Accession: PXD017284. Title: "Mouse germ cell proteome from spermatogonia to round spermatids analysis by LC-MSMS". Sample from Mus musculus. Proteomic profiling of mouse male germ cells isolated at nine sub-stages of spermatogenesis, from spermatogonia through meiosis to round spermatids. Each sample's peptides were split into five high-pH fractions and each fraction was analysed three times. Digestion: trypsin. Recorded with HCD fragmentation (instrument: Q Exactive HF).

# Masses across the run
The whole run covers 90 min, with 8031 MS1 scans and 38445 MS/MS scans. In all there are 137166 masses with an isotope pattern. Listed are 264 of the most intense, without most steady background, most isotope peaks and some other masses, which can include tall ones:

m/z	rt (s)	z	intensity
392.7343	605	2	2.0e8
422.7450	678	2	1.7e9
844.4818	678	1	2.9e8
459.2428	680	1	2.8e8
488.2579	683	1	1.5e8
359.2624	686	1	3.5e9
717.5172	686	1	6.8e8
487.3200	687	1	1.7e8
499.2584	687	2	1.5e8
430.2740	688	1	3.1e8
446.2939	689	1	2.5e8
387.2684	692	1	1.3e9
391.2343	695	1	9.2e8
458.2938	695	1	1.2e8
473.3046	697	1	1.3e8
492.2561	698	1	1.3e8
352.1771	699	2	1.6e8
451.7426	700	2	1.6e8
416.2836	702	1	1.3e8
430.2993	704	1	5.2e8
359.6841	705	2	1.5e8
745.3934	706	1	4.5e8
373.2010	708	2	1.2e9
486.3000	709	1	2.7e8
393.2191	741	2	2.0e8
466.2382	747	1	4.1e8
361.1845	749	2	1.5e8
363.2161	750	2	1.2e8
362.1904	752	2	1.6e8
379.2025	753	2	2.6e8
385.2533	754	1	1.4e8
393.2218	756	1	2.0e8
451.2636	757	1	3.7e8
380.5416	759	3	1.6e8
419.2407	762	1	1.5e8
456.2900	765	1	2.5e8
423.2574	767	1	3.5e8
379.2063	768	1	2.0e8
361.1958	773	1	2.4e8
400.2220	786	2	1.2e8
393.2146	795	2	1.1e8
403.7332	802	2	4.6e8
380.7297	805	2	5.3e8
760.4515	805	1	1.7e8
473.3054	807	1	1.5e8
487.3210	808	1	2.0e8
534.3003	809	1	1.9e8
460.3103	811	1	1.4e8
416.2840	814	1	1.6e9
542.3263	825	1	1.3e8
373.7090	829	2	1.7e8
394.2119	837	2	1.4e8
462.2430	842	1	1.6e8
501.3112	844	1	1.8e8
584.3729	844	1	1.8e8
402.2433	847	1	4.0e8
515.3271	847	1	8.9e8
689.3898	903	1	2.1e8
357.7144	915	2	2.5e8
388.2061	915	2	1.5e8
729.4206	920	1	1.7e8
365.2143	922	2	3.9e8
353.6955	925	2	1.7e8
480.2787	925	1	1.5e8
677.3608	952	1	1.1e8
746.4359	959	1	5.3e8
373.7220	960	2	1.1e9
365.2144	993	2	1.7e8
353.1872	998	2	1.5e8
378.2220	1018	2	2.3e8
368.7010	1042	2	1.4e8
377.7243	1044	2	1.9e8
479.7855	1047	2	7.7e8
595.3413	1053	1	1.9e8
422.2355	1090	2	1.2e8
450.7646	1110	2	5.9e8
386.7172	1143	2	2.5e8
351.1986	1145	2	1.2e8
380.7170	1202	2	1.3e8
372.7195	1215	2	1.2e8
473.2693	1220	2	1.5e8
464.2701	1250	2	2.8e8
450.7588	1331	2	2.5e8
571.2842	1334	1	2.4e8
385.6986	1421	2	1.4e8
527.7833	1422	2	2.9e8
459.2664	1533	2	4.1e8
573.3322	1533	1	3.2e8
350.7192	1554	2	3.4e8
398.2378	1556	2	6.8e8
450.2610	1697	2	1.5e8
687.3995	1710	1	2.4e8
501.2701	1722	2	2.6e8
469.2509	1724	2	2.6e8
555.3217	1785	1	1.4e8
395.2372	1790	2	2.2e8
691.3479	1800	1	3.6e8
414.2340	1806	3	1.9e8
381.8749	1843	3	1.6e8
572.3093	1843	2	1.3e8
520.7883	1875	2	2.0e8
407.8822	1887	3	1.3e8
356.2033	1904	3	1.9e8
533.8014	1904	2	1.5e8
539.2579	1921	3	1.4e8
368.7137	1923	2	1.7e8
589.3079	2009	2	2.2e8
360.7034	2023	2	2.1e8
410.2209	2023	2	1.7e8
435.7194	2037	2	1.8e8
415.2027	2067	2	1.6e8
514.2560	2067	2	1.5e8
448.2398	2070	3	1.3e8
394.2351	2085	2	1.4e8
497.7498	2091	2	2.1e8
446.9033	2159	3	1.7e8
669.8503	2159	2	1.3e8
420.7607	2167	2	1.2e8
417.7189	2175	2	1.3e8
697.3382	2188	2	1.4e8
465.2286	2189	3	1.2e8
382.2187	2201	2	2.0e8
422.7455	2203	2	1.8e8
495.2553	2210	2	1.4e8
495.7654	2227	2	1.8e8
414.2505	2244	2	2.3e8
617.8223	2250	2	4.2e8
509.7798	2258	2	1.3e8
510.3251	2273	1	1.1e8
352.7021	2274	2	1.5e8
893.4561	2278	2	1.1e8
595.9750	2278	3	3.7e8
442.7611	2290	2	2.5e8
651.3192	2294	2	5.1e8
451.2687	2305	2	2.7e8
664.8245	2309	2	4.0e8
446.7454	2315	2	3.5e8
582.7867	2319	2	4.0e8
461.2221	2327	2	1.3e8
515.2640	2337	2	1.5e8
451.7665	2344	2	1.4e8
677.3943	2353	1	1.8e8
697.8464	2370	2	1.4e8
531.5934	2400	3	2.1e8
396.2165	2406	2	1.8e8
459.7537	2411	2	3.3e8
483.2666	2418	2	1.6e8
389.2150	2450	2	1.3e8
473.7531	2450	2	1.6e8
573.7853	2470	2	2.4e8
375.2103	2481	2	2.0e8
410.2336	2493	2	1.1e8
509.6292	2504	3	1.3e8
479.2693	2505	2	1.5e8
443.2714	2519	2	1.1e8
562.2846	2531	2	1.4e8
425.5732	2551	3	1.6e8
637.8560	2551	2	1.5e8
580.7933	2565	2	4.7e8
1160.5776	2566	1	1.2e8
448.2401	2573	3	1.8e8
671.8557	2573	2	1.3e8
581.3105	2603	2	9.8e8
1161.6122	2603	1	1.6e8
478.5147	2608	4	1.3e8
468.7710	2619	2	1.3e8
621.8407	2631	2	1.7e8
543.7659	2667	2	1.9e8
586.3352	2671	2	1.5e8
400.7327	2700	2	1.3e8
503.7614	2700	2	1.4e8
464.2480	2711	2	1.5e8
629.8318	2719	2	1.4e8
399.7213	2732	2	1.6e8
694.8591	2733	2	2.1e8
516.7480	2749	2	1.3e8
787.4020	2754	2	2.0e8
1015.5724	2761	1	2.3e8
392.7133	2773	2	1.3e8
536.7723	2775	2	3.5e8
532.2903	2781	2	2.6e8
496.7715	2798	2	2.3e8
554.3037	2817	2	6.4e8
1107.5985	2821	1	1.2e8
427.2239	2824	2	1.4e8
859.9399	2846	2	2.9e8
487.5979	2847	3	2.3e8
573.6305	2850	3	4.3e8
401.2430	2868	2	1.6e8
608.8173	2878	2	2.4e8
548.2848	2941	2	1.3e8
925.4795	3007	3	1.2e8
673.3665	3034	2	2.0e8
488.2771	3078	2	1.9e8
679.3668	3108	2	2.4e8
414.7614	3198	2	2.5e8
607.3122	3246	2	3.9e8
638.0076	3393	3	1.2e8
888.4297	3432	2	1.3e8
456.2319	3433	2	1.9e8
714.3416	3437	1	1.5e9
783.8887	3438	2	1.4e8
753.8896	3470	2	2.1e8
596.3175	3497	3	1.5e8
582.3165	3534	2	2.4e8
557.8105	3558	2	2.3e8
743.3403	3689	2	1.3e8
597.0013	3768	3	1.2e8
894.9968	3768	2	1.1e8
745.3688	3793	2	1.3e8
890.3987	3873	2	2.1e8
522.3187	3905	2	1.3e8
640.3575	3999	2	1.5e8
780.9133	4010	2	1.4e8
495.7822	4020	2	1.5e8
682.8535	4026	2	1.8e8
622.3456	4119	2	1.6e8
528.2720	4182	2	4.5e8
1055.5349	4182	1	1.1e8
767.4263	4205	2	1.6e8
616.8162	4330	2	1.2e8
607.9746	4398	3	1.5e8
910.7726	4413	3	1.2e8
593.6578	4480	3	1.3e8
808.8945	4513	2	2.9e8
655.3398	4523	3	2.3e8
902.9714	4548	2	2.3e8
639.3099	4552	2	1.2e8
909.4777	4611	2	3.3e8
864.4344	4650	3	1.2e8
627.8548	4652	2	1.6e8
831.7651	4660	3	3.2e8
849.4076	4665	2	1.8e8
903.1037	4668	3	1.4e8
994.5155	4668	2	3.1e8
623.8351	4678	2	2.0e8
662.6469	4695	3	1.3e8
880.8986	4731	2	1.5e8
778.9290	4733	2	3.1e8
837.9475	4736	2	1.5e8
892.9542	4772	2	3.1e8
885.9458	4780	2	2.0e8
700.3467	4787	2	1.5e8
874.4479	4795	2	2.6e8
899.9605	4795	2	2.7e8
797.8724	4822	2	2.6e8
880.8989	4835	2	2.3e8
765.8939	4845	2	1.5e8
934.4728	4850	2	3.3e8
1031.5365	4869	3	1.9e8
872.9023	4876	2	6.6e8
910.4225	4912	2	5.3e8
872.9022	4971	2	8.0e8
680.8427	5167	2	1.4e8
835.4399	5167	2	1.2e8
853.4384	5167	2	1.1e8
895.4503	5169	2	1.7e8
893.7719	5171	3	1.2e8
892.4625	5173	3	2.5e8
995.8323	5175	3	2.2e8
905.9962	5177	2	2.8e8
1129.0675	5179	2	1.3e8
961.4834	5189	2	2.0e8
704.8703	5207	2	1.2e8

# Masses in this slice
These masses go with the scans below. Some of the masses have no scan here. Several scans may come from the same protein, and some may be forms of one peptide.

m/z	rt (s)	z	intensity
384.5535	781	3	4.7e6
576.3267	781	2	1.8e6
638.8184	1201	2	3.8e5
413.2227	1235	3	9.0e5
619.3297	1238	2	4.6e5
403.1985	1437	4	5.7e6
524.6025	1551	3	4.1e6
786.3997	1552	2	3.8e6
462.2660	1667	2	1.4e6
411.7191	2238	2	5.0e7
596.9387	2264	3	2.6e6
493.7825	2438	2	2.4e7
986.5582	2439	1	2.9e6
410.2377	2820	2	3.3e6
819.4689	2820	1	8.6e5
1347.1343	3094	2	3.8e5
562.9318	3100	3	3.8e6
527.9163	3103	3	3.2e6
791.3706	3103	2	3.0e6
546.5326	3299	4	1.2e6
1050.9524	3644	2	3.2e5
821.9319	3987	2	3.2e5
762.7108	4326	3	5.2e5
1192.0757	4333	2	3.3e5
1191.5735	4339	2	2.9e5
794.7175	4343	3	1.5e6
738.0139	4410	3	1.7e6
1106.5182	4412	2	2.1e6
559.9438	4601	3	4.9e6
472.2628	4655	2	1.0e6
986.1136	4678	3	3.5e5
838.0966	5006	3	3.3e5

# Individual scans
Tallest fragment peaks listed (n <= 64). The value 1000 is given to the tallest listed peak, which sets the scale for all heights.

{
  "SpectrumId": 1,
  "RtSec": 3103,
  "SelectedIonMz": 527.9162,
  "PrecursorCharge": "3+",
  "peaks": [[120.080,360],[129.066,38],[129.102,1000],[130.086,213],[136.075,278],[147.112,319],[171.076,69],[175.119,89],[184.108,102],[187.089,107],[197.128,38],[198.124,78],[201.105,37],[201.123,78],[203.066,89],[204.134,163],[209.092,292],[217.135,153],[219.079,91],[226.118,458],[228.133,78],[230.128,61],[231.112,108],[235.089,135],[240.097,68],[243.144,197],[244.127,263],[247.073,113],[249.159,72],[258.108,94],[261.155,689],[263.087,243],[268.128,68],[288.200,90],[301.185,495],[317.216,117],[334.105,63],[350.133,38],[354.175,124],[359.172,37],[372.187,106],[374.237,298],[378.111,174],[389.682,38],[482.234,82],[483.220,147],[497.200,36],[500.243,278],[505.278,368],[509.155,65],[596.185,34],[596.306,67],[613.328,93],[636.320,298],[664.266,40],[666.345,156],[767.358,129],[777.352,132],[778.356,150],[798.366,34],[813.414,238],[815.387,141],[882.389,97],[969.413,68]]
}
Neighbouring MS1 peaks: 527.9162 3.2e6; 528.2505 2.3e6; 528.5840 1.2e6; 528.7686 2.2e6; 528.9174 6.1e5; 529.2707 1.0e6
Assigned peaks:
- 147.112: y1
- 261.155: y2
- 374.237: y3
- 505.278: y4
- 636.320: y5
- 767.358: y6
- 882.389: y7
- 969.413: y8
- 243.144: b2
- 372.187: b3
- 500.243: b4
- 613.328: b5
- 815.387: b7
- 129.102: y1-18
- 130.086: y1-17
- 244.127: y2-17
- 226.118: b2-17
- 354.175: b3-18
- 482.234: b4-18
- 483.220: b4-17
- 596.306: b5-17
- 798.366: b7-17
- 201.123: internal-LS
- 203.066: internal-SD
- 219.079: internal-DM-28
- 228.133: internal-IN
- 240.097: internal-EQ-18
- 247.073: internal-DM
- 258.108: internal-EQ
- 263.087: internal-MM
- 334.105: internal-SDM
- 359.172: internal-MIN
- 378.111: internal-DMM
- 509.155: internal-DMMM
Peptide call: NKEQLSDMMMINK
Estimated probability: 99%
Source protein: Ras GTPase-activating-like protein IQGAP1 (Iqgap1, Q9JKF1)

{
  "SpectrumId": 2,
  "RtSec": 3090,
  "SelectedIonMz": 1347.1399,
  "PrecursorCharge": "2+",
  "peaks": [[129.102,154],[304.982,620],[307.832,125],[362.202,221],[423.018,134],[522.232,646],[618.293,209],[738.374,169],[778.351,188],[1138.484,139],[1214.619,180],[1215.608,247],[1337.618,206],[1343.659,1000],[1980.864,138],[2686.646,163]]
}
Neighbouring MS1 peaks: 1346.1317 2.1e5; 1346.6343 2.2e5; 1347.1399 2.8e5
Assigned peaks:
- 362.202: y3
- 522.232: y4
- 778.351: y6
- 1138.484: y10
- 618.293: b5
- 1214.619: b11
- 1343.659: b12
- 129.102: y1-18
- 1337.618: prec-17^2
Peptide call: WSSTRPEVASIEPLGSSEQQC[+57.0215]SQK isolated at M+2
Estimated probability: 90%
Source protein: Nuclear pore membrane glycoprotein 210 (Nup210, Q9QY81)

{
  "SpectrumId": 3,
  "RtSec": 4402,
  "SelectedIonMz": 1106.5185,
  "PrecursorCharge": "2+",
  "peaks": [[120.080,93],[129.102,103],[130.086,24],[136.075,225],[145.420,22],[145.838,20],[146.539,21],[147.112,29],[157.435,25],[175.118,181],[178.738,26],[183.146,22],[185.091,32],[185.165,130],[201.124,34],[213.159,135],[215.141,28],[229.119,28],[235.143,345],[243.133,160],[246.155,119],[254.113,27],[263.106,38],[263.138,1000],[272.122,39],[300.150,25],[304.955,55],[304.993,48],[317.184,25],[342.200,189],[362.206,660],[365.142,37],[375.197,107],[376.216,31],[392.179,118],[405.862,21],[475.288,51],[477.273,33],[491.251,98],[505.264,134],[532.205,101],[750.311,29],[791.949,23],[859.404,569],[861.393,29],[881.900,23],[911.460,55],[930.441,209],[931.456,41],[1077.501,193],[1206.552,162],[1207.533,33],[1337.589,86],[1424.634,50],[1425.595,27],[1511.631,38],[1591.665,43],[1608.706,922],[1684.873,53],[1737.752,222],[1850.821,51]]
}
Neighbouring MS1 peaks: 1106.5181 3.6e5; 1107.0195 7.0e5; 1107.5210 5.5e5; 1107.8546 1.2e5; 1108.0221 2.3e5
Assigned peaks:
- 175.118: y1
- 246.155: y2
- 375.197: y3
- 859.404: y7
- 930.441: y8
- 1077.501: y9
- 1206.552: y10
- 1337.589: y11
- 1424.634: y12
- 1608.706: y14
- 1737.752: y15
- 1850.821: y16
- 263.138: b2
- 362.206: b3
- 475.288: b4
- 1591.665: y14-17
- 235.143: a2
- 185.091: internal-PS
- 185.165: internal-VI-28
- 201.124: internal-VE-28
- 213.159: internal-VI
- 229.119: internal-VE
- 243.133: internal-IE
- 254.113: internal-PSS-18
- 272.122: internal-PSS
- 342.200: internal-VIE
- 505.264: internal-YVIE
- 532.205: internal-PSSME
- 120.080: imm F
- 136.075: imm Y
Peptide call: VYVIEPSSMEFAPC[+57.0215]QVEAR
Estimated probability: 99%
Source protein: Nuclear pore membrane glycoprotein 210 (Nup210, Q9QY81)

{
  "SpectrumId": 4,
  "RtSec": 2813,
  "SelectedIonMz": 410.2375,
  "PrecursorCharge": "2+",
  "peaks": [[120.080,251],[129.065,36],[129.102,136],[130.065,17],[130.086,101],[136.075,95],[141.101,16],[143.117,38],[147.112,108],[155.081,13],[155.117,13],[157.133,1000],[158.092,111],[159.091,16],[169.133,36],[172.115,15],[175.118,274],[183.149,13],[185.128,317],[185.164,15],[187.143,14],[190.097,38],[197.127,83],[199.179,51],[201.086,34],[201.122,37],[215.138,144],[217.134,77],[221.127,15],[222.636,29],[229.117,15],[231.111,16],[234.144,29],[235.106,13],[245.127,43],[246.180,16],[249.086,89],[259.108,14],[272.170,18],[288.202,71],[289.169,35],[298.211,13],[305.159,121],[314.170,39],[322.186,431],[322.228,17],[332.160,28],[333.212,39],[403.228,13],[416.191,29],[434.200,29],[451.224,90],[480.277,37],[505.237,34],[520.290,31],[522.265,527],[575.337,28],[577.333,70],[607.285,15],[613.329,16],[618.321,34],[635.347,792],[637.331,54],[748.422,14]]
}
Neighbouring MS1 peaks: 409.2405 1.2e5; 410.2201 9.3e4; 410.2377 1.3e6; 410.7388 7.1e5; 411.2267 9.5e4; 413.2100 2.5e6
Assigned peaks:
- 175.118: y1
- 322.186: y2
- 451.224: y3
- 522.265: y4
- 635.347: y5
- 185.128: b2
- 298.211: b3
- 158.092: y1-17
- 305.159: y2-17
- 434.200: y3-17
- 505.237: y4-17
- 618.321: y5-17
- 480.277: b5-18
- 157.133: a2
- 201.086: internal-AE
- 314.170: internal-IAE
- 120.080: imm F
Peptide call: AIIAEFR
Estimated probability: 99%
Source protein: Origin recognition complex subunit 1 (Orc1, Q9Z1N2)

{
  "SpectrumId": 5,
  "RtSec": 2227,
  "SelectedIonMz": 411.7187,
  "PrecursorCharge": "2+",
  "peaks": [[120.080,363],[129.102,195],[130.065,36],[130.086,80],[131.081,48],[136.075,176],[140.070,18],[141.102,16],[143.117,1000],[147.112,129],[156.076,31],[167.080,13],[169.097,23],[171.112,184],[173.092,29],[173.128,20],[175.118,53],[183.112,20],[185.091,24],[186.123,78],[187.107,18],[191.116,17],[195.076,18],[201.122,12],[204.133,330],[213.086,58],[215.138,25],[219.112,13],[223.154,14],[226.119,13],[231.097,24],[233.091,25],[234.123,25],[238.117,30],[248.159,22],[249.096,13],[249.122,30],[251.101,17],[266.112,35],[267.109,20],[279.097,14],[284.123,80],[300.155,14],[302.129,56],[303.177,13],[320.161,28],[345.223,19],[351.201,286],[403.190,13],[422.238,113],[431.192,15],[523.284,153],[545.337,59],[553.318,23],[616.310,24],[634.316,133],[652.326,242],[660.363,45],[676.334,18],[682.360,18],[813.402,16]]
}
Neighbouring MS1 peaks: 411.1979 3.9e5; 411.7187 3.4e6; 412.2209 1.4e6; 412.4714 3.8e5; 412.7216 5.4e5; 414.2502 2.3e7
Assigned peaks:
- 147.112: y1
- 422.238: y3
- 523.284: y4
- 652.326: y5
- 171.112: b2
- 300.155: b3
- 129.102: y1-18
- 130.086: y1-17
- 634.316: y5-18
- 143.117: a2
- 213.086: internal-ET-18
- 231.097: internal-ET
- 249.122: internal-TF
- 120.080: imm F
Peptide call: AVETFQK
Estimated probability: 80%
Source protein: DnaJ homolog subfamily C member 12 (Dnajc12, Q9R022), if the peptide is right

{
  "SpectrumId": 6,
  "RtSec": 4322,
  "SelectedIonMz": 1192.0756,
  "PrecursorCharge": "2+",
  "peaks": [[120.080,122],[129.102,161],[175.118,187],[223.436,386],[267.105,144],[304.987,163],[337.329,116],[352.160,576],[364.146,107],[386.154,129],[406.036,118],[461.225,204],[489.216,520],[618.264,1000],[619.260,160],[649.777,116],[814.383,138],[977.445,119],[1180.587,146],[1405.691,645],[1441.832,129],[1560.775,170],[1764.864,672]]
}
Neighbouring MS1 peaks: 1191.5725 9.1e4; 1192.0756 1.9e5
Assigned peaks:
- 175.118: y1
- 1180.587: y10
- 1405.691: y12
- 1764.864: y15
- 352.160: b3
- 489.216: b4
- 618.264: b5
- 814.383: b7
- 977.445: b8
- 461.225: a4
- 267.105: internal-HE
- 364.146: internal-FSE
- 120.080: imm F
Peptide call: DVHHEPVYPQPPFTFSELSR isolated at M+1
Estimated probability: 90%
Source protein: DNA polymerase alpha subunit B (Pola2, P33611)

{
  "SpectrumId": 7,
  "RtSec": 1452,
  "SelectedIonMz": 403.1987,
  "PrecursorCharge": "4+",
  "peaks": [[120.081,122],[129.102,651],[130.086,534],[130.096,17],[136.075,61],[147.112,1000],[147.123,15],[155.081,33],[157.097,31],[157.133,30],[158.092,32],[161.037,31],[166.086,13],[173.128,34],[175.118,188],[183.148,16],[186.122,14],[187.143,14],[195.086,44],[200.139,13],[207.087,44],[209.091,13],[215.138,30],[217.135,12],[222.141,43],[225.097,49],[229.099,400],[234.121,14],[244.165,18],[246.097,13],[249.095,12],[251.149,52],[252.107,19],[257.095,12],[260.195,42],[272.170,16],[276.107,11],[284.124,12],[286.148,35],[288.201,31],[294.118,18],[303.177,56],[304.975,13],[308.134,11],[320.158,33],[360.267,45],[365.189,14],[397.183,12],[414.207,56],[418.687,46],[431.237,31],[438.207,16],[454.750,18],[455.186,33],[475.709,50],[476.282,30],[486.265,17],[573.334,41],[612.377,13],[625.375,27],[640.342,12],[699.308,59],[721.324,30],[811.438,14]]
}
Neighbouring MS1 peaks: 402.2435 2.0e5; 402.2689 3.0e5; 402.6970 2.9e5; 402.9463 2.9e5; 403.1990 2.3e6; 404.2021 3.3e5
Assigned peaks:
- 175.118: y1
- 303.177: y2
- 431.237: y3
- 225.097: b2
- 455.186: b4
- 699.308: b6
- 418.687: b7^2
- 475.709: b8^2
- 158.092: y1-17
- 286.148: y2-17
- 414.207: y3-17
- 207.087: b2-18
- 308.134: b3-18
Peptide call: HSTEMLHNLNQQR isolated at M+2
Estimated probability: 99%
Source protein: POZ (BTB) and AT hook-containing zinc finger 1 (Patz1, Q5NBY9)

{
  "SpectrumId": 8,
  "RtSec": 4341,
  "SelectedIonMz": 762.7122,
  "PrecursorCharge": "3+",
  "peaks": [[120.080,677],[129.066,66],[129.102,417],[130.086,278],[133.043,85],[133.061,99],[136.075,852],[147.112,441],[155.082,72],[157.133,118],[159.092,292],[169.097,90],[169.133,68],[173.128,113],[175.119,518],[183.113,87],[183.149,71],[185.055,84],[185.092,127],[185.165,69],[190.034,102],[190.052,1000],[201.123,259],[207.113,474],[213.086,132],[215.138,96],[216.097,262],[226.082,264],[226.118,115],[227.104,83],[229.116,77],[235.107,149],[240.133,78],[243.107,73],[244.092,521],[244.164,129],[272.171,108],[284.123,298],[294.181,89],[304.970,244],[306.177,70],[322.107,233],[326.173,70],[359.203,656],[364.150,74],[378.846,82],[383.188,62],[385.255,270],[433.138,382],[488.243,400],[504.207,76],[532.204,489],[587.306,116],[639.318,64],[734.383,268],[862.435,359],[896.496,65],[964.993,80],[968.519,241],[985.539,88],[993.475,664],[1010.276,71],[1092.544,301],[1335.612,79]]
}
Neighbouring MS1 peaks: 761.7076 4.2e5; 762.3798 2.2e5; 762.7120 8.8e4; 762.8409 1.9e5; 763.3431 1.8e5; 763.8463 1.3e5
Assigned peaks: no ion series assigned
Peptide call: unassigned

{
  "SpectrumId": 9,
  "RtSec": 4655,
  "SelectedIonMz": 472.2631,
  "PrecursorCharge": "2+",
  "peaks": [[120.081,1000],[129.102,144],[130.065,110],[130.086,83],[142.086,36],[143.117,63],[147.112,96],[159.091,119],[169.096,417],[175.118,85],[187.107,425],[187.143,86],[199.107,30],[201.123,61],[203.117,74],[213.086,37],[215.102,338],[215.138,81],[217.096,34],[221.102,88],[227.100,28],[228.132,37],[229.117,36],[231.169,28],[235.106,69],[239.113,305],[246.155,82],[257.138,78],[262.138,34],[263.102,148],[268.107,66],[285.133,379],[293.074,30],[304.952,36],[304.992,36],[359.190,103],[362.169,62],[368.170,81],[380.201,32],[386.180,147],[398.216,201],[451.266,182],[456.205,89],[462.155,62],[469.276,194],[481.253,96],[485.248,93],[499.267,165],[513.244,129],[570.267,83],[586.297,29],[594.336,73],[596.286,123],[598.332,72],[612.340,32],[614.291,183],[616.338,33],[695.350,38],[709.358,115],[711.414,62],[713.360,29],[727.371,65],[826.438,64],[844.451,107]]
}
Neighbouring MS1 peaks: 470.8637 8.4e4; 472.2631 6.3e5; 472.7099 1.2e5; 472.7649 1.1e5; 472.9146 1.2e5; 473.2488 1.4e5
Assigned peaks:
- 231.169: y2
- 469.276: y4
- 616.338: y5
- 844.451: y7
- 215.102: b2
- 713.360: b6
- 826.438: b7
- 451.266: y4-18
- 598.332: y5-18
- 711.414: y6-18
- 695.350: b6-18
- 187.107: a2
- 368.170: internal-FHT-18
- 386.180: internal-FHT
- 398.216: internal-IFH
- 499.267: internal-IFHT
- 513.244: internal-DIFH
- 120.081: imm F
Peptide call: VDIFHTLV
Estimated probability: 99%
Source protein: Intraflagellar transport protein 27 homolog (Ift27, Q9D0P8)

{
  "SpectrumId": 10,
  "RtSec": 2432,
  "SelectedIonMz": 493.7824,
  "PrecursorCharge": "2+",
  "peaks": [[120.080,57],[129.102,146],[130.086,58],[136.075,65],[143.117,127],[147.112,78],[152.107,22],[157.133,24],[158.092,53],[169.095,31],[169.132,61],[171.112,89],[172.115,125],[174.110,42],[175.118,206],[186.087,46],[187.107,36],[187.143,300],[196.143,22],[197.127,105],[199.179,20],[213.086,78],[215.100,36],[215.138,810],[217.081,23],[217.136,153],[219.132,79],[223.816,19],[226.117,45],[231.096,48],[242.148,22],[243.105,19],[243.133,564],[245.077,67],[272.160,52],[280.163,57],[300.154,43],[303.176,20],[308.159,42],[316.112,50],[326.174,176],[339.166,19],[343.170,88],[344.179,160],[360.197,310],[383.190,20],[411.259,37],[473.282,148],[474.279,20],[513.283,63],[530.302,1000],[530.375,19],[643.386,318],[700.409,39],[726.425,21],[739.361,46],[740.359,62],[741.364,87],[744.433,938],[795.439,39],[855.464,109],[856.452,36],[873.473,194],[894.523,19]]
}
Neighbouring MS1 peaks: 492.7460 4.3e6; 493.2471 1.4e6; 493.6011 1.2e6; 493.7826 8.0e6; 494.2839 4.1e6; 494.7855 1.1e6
Assigned peaks:
- 175.118: y1
- 303.176: y2
- 360.197: y3
- 473.282: y4
- 530.302: y5
- 643.386: y6
- 744.433: y7
- 873.473: y8
- 243.133: b2
- 344.179: b3
- 158.092: y1-17
- 343.170: y3-17
- 726.425: y7-18
- 855.464: y8-18
- 856.452: y8-17
- 215.138: a2
- 143.117: internal-LG-28
- 171.112: internal-LG
- 186.087: internal-GQ
- 213.086: internal-ET-18
- 231.096: internal-ET
- 272.160: internal-TLG
Peptide call: LETLGIGQR
Estimated probability: 99%
Source protein: Methionine adenosyltransferase 2 subunit beta (Mat2b, Q99LB6)

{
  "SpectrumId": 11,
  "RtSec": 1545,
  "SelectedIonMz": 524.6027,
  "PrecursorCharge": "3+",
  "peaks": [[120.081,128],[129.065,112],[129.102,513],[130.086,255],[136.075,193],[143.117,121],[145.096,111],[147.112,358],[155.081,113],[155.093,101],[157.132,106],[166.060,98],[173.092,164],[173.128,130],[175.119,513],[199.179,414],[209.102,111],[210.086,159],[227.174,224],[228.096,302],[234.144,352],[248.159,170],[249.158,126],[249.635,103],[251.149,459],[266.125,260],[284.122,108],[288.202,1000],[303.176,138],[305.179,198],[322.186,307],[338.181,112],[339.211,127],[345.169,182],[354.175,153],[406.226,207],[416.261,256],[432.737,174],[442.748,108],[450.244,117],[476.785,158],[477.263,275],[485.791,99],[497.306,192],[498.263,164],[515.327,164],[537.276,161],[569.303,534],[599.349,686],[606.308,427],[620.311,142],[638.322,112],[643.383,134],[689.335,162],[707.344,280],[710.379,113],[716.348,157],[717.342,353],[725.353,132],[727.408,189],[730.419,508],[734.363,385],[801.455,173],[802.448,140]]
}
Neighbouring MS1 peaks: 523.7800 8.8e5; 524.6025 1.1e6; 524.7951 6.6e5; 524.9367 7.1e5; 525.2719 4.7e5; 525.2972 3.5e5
Assigned peaks:
- 147.112: y1
- 234.144: y2
- 305.179: y3
- 406.226: y4
- 477.263: y5
- 606.308: y6
- 734.363: y7
- 251.149: b2
- 338.181: b3
- 537.276: b5
- 638.322: b6
- 725.353: b7
- 129.102: y1-18
- 130.086: y1-17
- 716.348: y7-18
- 717.342: y7-17
- 620.311: b6-18
- 707.344: b7-18
- 354.175: b7-18^2
Peptide call: LHSAQTSIQEATASK
Estimated probability: 99%
Source protein: Nuclear pore membrane glycoprotein 210 (Nup210, Q9QY81)
Likely also present: GSTASQVLQR (2+), giving y1 175.119, y2 303.176, y3 416.261, y4 515.327, y5 643.383, y6 730.419, y7 801.455

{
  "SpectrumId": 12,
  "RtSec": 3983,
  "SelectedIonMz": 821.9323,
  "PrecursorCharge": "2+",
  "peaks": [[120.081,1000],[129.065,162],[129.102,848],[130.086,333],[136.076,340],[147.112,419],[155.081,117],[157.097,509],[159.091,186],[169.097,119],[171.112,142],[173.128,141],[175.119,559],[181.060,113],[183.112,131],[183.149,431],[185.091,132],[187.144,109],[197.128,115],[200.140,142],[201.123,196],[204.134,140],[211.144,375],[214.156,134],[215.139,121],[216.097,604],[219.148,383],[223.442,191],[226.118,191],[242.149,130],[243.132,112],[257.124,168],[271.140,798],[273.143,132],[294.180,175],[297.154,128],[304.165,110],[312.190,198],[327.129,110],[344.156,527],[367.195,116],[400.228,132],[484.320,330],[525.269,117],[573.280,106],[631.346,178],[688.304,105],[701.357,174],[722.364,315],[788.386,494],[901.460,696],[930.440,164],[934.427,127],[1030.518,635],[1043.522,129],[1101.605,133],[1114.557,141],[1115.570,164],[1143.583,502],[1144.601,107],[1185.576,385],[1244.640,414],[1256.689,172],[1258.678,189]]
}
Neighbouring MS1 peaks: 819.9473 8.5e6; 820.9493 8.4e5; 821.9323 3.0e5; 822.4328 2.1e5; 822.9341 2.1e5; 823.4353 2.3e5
Assigned peaks:
- 175.119: y1
- 701.357: y6
- 788.386: y7
- 901.460: y8
- 1030.518: y9
- 1143.583: y10
- 1244.640: y11
- 294.180: internal-TPL-18
- 312.190: internal-TPL
- 327.129: internal-PDN
Peptide call: STPLTLEISPDNSLR
Estimated probability: 98%
Source protein: E3 ubiquitin-protein ligase PDZRN3 (Pdzrn3, Q69ZS0)

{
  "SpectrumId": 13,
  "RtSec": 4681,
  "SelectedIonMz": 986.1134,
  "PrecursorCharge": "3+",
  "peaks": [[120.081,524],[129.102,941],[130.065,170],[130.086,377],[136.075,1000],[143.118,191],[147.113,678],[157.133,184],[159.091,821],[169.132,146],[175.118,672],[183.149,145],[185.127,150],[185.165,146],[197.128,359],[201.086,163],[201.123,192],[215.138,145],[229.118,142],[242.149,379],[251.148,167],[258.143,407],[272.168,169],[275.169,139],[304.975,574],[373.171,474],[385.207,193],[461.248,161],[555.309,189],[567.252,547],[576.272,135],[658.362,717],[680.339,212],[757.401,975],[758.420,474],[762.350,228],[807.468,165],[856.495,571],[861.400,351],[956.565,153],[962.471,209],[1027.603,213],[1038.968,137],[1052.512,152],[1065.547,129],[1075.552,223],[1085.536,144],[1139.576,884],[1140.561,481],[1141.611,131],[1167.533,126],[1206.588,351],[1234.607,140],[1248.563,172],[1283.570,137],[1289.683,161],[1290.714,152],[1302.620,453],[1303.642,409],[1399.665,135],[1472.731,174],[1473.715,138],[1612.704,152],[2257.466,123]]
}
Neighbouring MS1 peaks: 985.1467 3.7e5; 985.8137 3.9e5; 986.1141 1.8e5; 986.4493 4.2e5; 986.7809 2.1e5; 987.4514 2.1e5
Assigned peaks:
- 147.113: y1
- 275.169: y2
- 461.248: y3
- 576.272: y4
- 762.350: y5
- 962.471: y7
- 1075.552: y8
- 1206.588: y9
- 567.252: b6
- 680.339: b7
- 1052.512: b10
- 1167.533: b11
- 1612.704: b15
- 129.102: y1-18
- 130.086: y1-17
- 258.143: y2-17
- 373.171: y5-17^2
- 1038.968: b19-18^2
- 159.091: imm W
Peptide call: ADSGVHLC[+57.0215]VIDDSNEHMLTVWDWQK isolated at M+1
Estimated probability: 98%
Source protein: Echinoderm microtubule-associated protein-like 4 (Eml4, Q3UMY5)

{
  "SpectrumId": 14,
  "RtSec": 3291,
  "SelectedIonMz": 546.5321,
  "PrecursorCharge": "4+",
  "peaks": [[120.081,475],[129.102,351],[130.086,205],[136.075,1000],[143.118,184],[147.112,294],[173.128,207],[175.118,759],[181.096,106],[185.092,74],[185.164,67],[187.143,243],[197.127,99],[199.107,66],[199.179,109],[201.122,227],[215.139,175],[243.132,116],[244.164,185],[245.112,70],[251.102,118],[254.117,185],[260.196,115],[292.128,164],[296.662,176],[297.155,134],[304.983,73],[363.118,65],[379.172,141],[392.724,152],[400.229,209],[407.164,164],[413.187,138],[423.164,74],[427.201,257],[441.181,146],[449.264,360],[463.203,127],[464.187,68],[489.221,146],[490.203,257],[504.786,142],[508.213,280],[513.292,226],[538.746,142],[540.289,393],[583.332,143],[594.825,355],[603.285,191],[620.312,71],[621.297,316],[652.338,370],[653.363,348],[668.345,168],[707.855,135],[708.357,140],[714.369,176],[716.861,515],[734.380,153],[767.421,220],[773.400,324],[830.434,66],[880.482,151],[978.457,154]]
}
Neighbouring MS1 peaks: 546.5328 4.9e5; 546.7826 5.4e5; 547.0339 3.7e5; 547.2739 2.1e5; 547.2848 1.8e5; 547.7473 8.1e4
Assigned peaks:
- 175.118: y1
- 400.229: y3
- 392.724: y6^2
- 449.264: y7^2
- 513.292: y8^2
- 594.825: y9^2
- 652.338: y10^2
- 716.861: y11^2
- 773.400: y12^2
- 668.345: y5-17
- 767.421: y6-17
- 504.786: y8-17^2
- 707.855: y11-18^2
- 407.164: b4-17
- 508.213: b5-17
- 254.117: b5-18^2
- 620.312: b6-18
- 621.297: b6-17
- 734.380: b7-17
- 978.457: b9-17
- 187.143: internal-TL-28
- 197.127: internal-TL-18
- 215.139: internal-TL
- 243.132: internal-LE
- 292.128: internal-YQ
- 136.075: imm Y
- 708.357: y11-18^2 M+1
Peptide call: QTGHTLLEDYQIVERPQR
Estimated probability: 99%
Source protein: Spartin (Spart, Q8R1X6)

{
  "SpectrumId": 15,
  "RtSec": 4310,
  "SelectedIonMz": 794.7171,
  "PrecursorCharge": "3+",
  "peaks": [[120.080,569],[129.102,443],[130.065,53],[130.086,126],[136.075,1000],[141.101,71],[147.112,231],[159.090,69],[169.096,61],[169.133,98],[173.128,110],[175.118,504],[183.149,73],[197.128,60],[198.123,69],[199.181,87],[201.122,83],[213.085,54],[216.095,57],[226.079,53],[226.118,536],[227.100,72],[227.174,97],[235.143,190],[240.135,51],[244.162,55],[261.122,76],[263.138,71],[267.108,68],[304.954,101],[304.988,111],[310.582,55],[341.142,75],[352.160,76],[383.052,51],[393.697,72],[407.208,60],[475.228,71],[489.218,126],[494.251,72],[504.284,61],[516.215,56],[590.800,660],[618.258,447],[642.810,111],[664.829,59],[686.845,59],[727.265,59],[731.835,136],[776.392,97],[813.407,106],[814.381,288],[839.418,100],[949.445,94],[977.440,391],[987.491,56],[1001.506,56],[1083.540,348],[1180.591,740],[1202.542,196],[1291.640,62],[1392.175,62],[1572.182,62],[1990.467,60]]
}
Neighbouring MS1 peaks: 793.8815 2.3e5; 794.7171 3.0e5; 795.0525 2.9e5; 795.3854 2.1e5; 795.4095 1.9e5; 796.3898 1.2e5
Assigned peaks:
- 175.118: y1
- 839.418: y7
- 1083.540: y9
- 1180.591: y10
- 590.800: y10^2
- 352.160: b3
- 489.218: b4
- 618.258: b5
- 814.381: b7
- 977.440: b8
- 1202.542: b10
- 949.445: a8
- 169.133: internal-PV-28
- 173.128: internal-LS-28
- 197.128: internal-PV
- 198.123: internal-PQ-28
- 201.122: internal-LS
- 226.118: internal-PQ
- 227.100: internal-EP
- 235.143: internal-VY-28
- 261.122: internal-YP
- 263.138: internal-VY
- 267.108: internal-HE
- 120.080: imm F
- 136.075: imm Y
Peptide call: DVHHEPVYPQPPFTFSELSR
Estimated probability: 99%
Source protein: DNA polymerase alpha subunit B (Pola2, P33611)

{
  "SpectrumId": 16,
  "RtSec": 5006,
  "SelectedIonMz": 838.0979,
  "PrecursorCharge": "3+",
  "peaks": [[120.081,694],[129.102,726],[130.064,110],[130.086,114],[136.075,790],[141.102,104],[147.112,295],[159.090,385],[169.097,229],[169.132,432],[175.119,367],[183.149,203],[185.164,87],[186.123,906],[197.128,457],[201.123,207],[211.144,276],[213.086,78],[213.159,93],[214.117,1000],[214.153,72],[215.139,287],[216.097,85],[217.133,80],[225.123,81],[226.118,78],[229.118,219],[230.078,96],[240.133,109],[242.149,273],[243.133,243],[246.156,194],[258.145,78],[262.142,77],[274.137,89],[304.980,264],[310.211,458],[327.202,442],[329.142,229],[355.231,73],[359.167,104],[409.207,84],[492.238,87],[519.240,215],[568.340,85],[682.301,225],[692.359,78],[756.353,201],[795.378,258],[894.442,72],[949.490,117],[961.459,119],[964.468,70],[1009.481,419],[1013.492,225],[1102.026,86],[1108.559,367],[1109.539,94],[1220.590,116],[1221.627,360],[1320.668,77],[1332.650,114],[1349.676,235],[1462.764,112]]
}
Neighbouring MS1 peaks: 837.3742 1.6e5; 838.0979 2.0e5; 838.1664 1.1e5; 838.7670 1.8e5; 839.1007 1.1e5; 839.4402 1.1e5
Assigned peaks:
- 147.112: y1
- 262.142: y2
- 409.207: y3
- 756.353: y6
- 1013.492: y9
- 211.144: b2
- 310.211: b3
- 129.102: y1-18
- 130.086: y1-17
- 692.359: y6-64
- 949.490: y9-64
- 1320.668: y12-64
- 568.340: b5-18
- 183.149: a2
- 240.133: internal-SAV-18
- 258.145: internal-SAV
- 120.081: imm F
- 136.075: imm Y
Peptide call: IPVLYGEVEKLEESAVTVM[+15.9949]FDK
Estimated probability: 90%
Source protein: Methionine adenosyltransferase 2 subunit beta (Mat2b, Q99LB6)
Likely also present: NVIQLVDVLYNEEK (2+), giving b2 214.117, b3 327.202, y4 519.240, y5 682.301, y8 1009.481, y10 1221.627, y12 1462.764

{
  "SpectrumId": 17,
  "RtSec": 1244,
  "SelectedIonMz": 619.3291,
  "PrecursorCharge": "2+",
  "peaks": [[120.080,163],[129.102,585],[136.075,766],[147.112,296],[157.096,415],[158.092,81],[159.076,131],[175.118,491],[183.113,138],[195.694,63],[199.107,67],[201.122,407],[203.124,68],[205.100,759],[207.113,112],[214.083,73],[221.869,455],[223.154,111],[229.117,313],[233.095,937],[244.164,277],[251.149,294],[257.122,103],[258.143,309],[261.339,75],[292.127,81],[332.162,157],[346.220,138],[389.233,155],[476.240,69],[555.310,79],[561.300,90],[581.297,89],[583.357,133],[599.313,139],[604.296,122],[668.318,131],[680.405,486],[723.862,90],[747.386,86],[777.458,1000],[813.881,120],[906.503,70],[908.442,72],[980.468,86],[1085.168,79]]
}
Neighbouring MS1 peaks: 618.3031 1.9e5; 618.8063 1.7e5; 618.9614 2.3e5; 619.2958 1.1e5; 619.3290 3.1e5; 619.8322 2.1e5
Assigned peaks:
- 147.112: y1
- 244.164: y2
- 583.357: y6
- 680.405: y7
- 777.458: y8
- 389.233: y8^2
- 906.503: y9
- 233.095: b2
- 332.162: b3
- 129.102: y1-18
- 205.100: a2
Peptide call: TMVEPPPGKGPK
Estimated probability: 99%
Source protein: Echinoderm microtubule-associated protein-like 4 (Eml4, Q3UMY5)

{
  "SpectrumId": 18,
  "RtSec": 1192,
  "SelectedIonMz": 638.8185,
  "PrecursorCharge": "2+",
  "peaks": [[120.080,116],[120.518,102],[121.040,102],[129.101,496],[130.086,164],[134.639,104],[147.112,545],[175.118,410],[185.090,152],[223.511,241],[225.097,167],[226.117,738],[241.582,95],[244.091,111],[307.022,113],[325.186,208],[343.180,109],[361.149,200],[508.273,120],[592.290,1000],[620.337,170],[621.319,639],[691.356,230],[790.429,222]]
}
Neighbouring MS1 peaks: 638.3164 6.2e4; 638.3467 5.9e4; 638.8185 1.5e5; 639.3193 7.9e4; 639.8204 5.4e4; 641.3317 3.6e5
Assigned peaks: no ion series assigned
Peptide call: unassigned

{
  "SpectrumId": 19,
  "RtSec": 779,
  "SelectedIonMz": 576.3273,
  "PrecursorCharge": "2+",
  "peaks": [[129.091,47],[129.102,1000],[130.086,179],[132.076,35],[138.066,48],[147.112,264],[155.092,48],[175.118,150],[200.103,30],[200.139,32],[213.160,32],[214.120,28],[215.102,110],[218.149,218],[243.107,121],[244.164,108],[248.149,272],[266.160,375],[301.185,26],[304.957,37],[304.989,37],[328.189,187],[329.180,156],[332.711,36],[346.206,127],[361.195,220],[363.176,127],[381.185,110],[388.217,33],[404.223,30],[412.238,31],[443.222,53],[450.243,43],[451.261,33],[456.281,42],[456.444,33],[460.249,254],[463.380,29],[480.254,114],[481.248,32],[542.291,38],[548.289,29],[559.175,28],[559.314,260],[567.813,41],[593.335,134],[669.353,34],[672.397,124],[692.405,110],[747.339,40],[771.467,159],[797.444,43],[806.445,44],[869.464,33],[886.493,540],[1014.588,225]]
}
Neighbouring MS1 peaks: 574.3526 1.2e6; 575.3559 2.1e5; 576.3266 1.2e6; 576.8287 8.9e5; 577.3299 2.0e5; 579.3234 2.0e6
Assigned peaks:
- 147.112: y1
- 218.149: y2
- 346.206: y3
- 460.249: y4
- 559.314: y5
- 672.397: y6
- 771.467: y7
- 886.493: y8
- 1014.588: y9
- 266.160: b2
- 381.185: b3
- 480.254: b4
- 593.335: b5
- 692.405: b6
- 806.445: b7
- 129.102: y1-18
- 130.086: y1-17
- 200.139: y2-18
- 329.180: y3-17
- 443.222: y4-17
- 542.291: y5-17
- 328.189: y6-17^2
- 869.464: y8-17
- 248.149: b2-18
- 363.176: b3-18
- 567.813: prec-17^2
- 200.103: internal-QA
- 213.160: internal-VI
- 215.102: internal-DV
- 243.107: internal-NQ
- 456.281: internal-KDVI
Peptide call: HKDVIVNQAK
Estimated probability: 99%
Source protein: Echinoderm microtubule-associated protein-like 4 (Eml4, Q3UMY5)

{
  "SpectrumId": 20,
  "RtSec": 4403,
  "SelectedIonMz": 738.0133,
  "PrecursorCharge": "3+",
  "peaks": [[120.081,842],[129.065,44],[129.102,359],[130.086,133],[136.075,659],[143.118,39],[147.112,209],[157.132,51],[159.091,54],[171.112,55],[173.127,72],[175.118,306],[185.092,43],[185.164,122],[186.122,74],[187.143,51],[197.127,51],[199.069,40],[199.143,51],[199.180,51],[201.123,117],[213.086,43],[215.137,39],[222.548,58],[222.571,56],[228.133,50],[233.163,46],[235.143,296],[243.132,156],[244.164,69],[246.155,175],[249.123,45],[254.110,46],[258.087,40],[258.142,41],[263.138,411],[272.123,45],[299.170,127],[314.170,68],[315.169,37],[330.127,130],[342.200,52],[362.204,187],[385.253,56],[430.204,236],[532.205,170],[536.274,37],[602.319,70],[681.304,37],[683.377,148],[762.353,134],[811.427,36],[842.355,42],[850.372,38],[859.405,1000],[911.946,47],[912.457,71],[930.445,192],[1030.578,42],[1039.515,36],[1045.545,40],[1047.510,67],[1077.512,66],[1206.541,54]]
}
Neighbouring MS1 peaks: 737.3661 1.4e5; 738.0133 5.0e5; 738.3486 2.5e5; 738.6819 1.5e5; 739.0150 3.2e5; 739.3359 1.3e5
Same neutral mass as scan 3, in a different charge state and at about the same time. Recurring here: scan 3's b2, b3, y1, y2, y7, y8, y9 and y10.
Assigned peaks:
- 175.118: y1
- 246.155: y2
- 602.319: y5
- 762.353: y6
- 859.405: y7
- 430.204: y7^2
- 930.445: y8
- 1077.512: y9
- 1206.541: y10
- 263.138: b2
- 362.204: b3
- 683.377: b6-18
- 235.143: a2
- 185.092: internal-PS
- 215.137: internal-IE-28
- 228.133: internal-QV
- 243.132: internal-IE
- 254.110: internal-PSS-18
- 272.123: internal-PSS
- 342.200: internal-VIE
- 532.205: internal-PSSME
- 120.081: imm F
- 136.075: imm Y
Peptide call: VYVIEPSSMEFAPC[+57.0215]QVEAR
Estimated probability: 99%
Source protein: Nuclear pore membrane glycoprotein 210 (Nup210, Q9QY81)

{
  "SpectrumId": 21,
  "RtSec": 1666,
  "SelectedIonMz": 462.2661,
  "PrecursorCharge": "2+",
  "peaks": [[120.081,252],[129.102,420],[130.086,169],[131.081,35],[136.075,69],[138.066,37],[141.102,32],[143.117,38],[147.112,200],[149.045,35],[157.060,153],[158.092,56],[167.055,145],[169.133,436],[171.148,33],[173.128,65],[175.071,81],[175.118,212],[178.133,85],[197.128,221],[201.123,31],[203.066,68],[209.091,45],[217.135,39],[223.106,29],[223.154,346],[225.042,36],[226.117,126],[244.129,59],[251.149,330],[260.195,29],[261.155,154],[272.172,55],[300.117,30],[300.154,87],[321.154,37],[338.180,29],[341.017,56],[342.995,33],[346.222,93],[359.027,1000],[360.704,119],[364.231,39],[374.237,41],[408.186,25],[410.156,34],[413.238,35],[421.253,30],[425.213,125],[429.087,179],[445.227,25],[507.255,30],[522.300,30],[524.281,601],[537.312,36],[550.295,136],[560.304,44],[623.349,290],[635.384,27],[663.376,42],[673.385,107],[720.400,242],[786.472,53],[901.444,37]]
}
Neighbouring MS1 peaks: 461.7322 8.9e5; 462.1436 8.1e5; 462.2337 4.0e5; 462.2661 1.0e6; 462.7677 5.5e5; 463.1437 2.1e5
Assigned peaks:
- 147.112: y1
- 261.155: y2
- 374.237: y3
- 560.304: y5
- 673.385: y6
- 786.472: y7
- 251.149: b2
- 364.231: b3
- 421.253: b4
- 550.295: b5
- 663.376: b6
- 129.102: y1-18
- 130.086: y1-17
- 244.129: y2-17
- 346.222: b3-18
- 223.154: a2
- 522.300: a5
- 635.384: a6
- 300.154: internal-LGE
- 413.238: internal-LLGE
Peptide call: HLLGEINK
Estimated probability: 99%
Source protein: Protein Spindly (Spdl1, Q923A2)
Likely also present: SDPVVSYR (2+), giving y1 175.118, b2 203.066, b3 300.117, y2 338.180, y3 425.213, y4 524.281, y5 623.349, y6 720.400

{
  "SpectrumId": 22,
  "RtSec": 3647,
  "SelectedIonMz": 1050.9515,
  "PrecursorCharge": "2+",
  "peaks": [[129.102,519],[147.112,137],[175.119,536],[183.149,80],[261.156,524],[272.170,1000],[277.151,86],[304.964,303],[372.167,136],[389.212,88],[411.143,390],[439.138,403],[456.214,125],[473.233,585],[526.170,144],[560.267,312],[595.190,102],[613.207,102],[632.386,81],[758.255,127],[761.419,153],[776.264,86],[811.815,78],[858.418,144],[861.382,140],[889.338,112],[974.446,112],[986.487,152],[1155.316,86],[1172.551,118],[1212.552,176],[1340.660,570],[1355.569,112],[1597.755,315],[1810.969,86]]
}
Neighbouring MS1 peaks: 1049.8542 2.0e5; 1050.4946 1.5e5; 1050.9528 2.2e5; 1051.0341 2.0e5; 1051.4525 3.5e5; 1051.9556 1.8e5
Assigned peaks:
- 147.112: y1
- 261.156: y2
- 473.233: y4
- 560.267: y5
- 861.382: y7
- 974.446: y8
- 1212.552: y10
- 439.138: b4
- 526.170: b5
- 613.207: b6
- 776.264: b7
- 889.338: b8
- 1355.569: b12
- 129.102: y1-18
- 456.214: y4-17
- 595.190: b6-18
- 758.255: b7-18
- 411.143: a4
Peptide call: C[+39.9949]TGHSSYITHLDWSPDNK
Estimated probability: 70%
Source protein: Echinoderm microtubule-associated protein-like 4 (Eml4, Q3UMY5), if the peptide is right

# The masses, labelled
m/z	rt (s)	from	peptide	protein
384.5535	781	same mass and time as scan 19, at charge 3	HKDVIVNQAK	Eml4
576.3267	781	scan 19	HKDVIVNQAK	Eml4
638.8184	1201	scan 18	unknown	-
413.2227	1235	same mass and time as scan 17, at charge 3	TMVEPPPGKGPK	Eml4
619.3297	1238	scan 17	TMVEPPPGKGPK	Eml4
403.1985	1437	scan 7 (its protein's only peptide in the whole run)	HSTEMLHNLNQQR isolated at M+2	Patz1 (rests on one peptide)
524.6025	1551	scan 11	LHSAQTSIQEATASK	Nup210
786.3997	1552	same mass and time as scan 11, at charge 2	LHSAQTSIQEATASK	Nup210
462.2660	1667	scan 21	HLLGEINK	Spdl1
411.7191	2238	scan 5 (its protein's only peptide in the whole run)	AVETFQK (uncertain)	Dnajc12, if the peptide is right (rests on one peptide)
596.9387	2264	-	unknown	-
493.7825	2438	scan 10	LETLGIGQR	Mat2b
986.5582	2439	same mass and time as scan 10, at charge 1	LETLGIGQR	Mat2b
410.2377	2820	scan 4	AIIAEFR	Orc1
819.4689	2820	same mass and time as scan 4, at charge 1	AIIAEFR	Orc1
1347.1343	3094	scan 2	WSSTRPEVASIEPLGSSEQQC[+57.0215]SQK isolated at M+2	Nup210
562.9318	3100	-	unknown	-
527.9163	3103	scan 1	NKEQLSDMMMINK	Iqgap1
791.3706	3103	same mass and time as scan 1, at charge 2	NKEQLSDMMMINK	Iqgap1
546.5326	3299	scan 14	QTGHTLLEDYQIVERPQR	Spart
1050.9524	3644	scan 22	C[+39.9949]TGHSSYITHLDWSPDNK (uncertain)	Eml4, if the peptide is right
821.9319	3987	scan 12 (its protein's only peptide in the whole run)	STPLTLEISPDNSLR	Pdzrn3 (rests on one peptide)
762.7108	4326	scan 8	unknown	-
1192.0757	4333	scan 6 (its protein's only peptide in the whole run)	DVHHEPVYPQPPFTFSELSR isolated at M+1	Pola2 (rests on one peptide)
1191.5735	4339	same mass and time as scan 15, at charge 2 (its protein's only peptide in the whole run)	DVHHEPVYPQPPFTFSELSR	Pola2 (rests on one peptide)
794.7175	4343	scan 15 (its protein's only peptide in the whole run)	DVHHEPVYPQPPFTFSELSR	Pola2 (rests on one peptide)
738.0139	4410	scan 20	VYVIEPSSMEFAPC[+57.0215]QVEAR	Nup210
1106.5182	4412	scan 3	VYVIEPSSMEFAPC[+57.0215]QVEAR	Nup210
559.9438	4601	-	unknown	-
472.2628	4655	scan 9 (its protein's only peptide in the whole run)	VDIFHTLV	Ift27 (rests on one peptide)
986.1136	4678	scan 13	ADSGVHLC[+57.0215]VIDDSNEHMLTVWDWQK isolated at M+1	Eml4
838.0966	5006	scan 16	IPVLYGEVEKLEESAVTVM[+15.9949]FDK	Mat2b

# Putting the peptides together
- Scans 2, 3, 11 and 20: 3 peptides of Nuclear pore membrane glycoprotein 210 (Nup210, Q9QY81). These scans cover residues 56-79, 530-548 and 1562-1576 of its 1886 residues.
- Scans 10 and 16: 2 peptides of Methionine adenosyltransferase 2 subunit beta (Mat2b, Q99LB6). These scans cover residues 182-203 and 300-308 of its 334 residues.
- Scans 13, 17 and 19: 3 peptides of Echinoderm microtubule-associated protein-like 4 (Eml4, Q3UMY5). These scans cover residues 215-224, 385-409 and 496-507 of its 988 residues. Scan 22 may belong here too.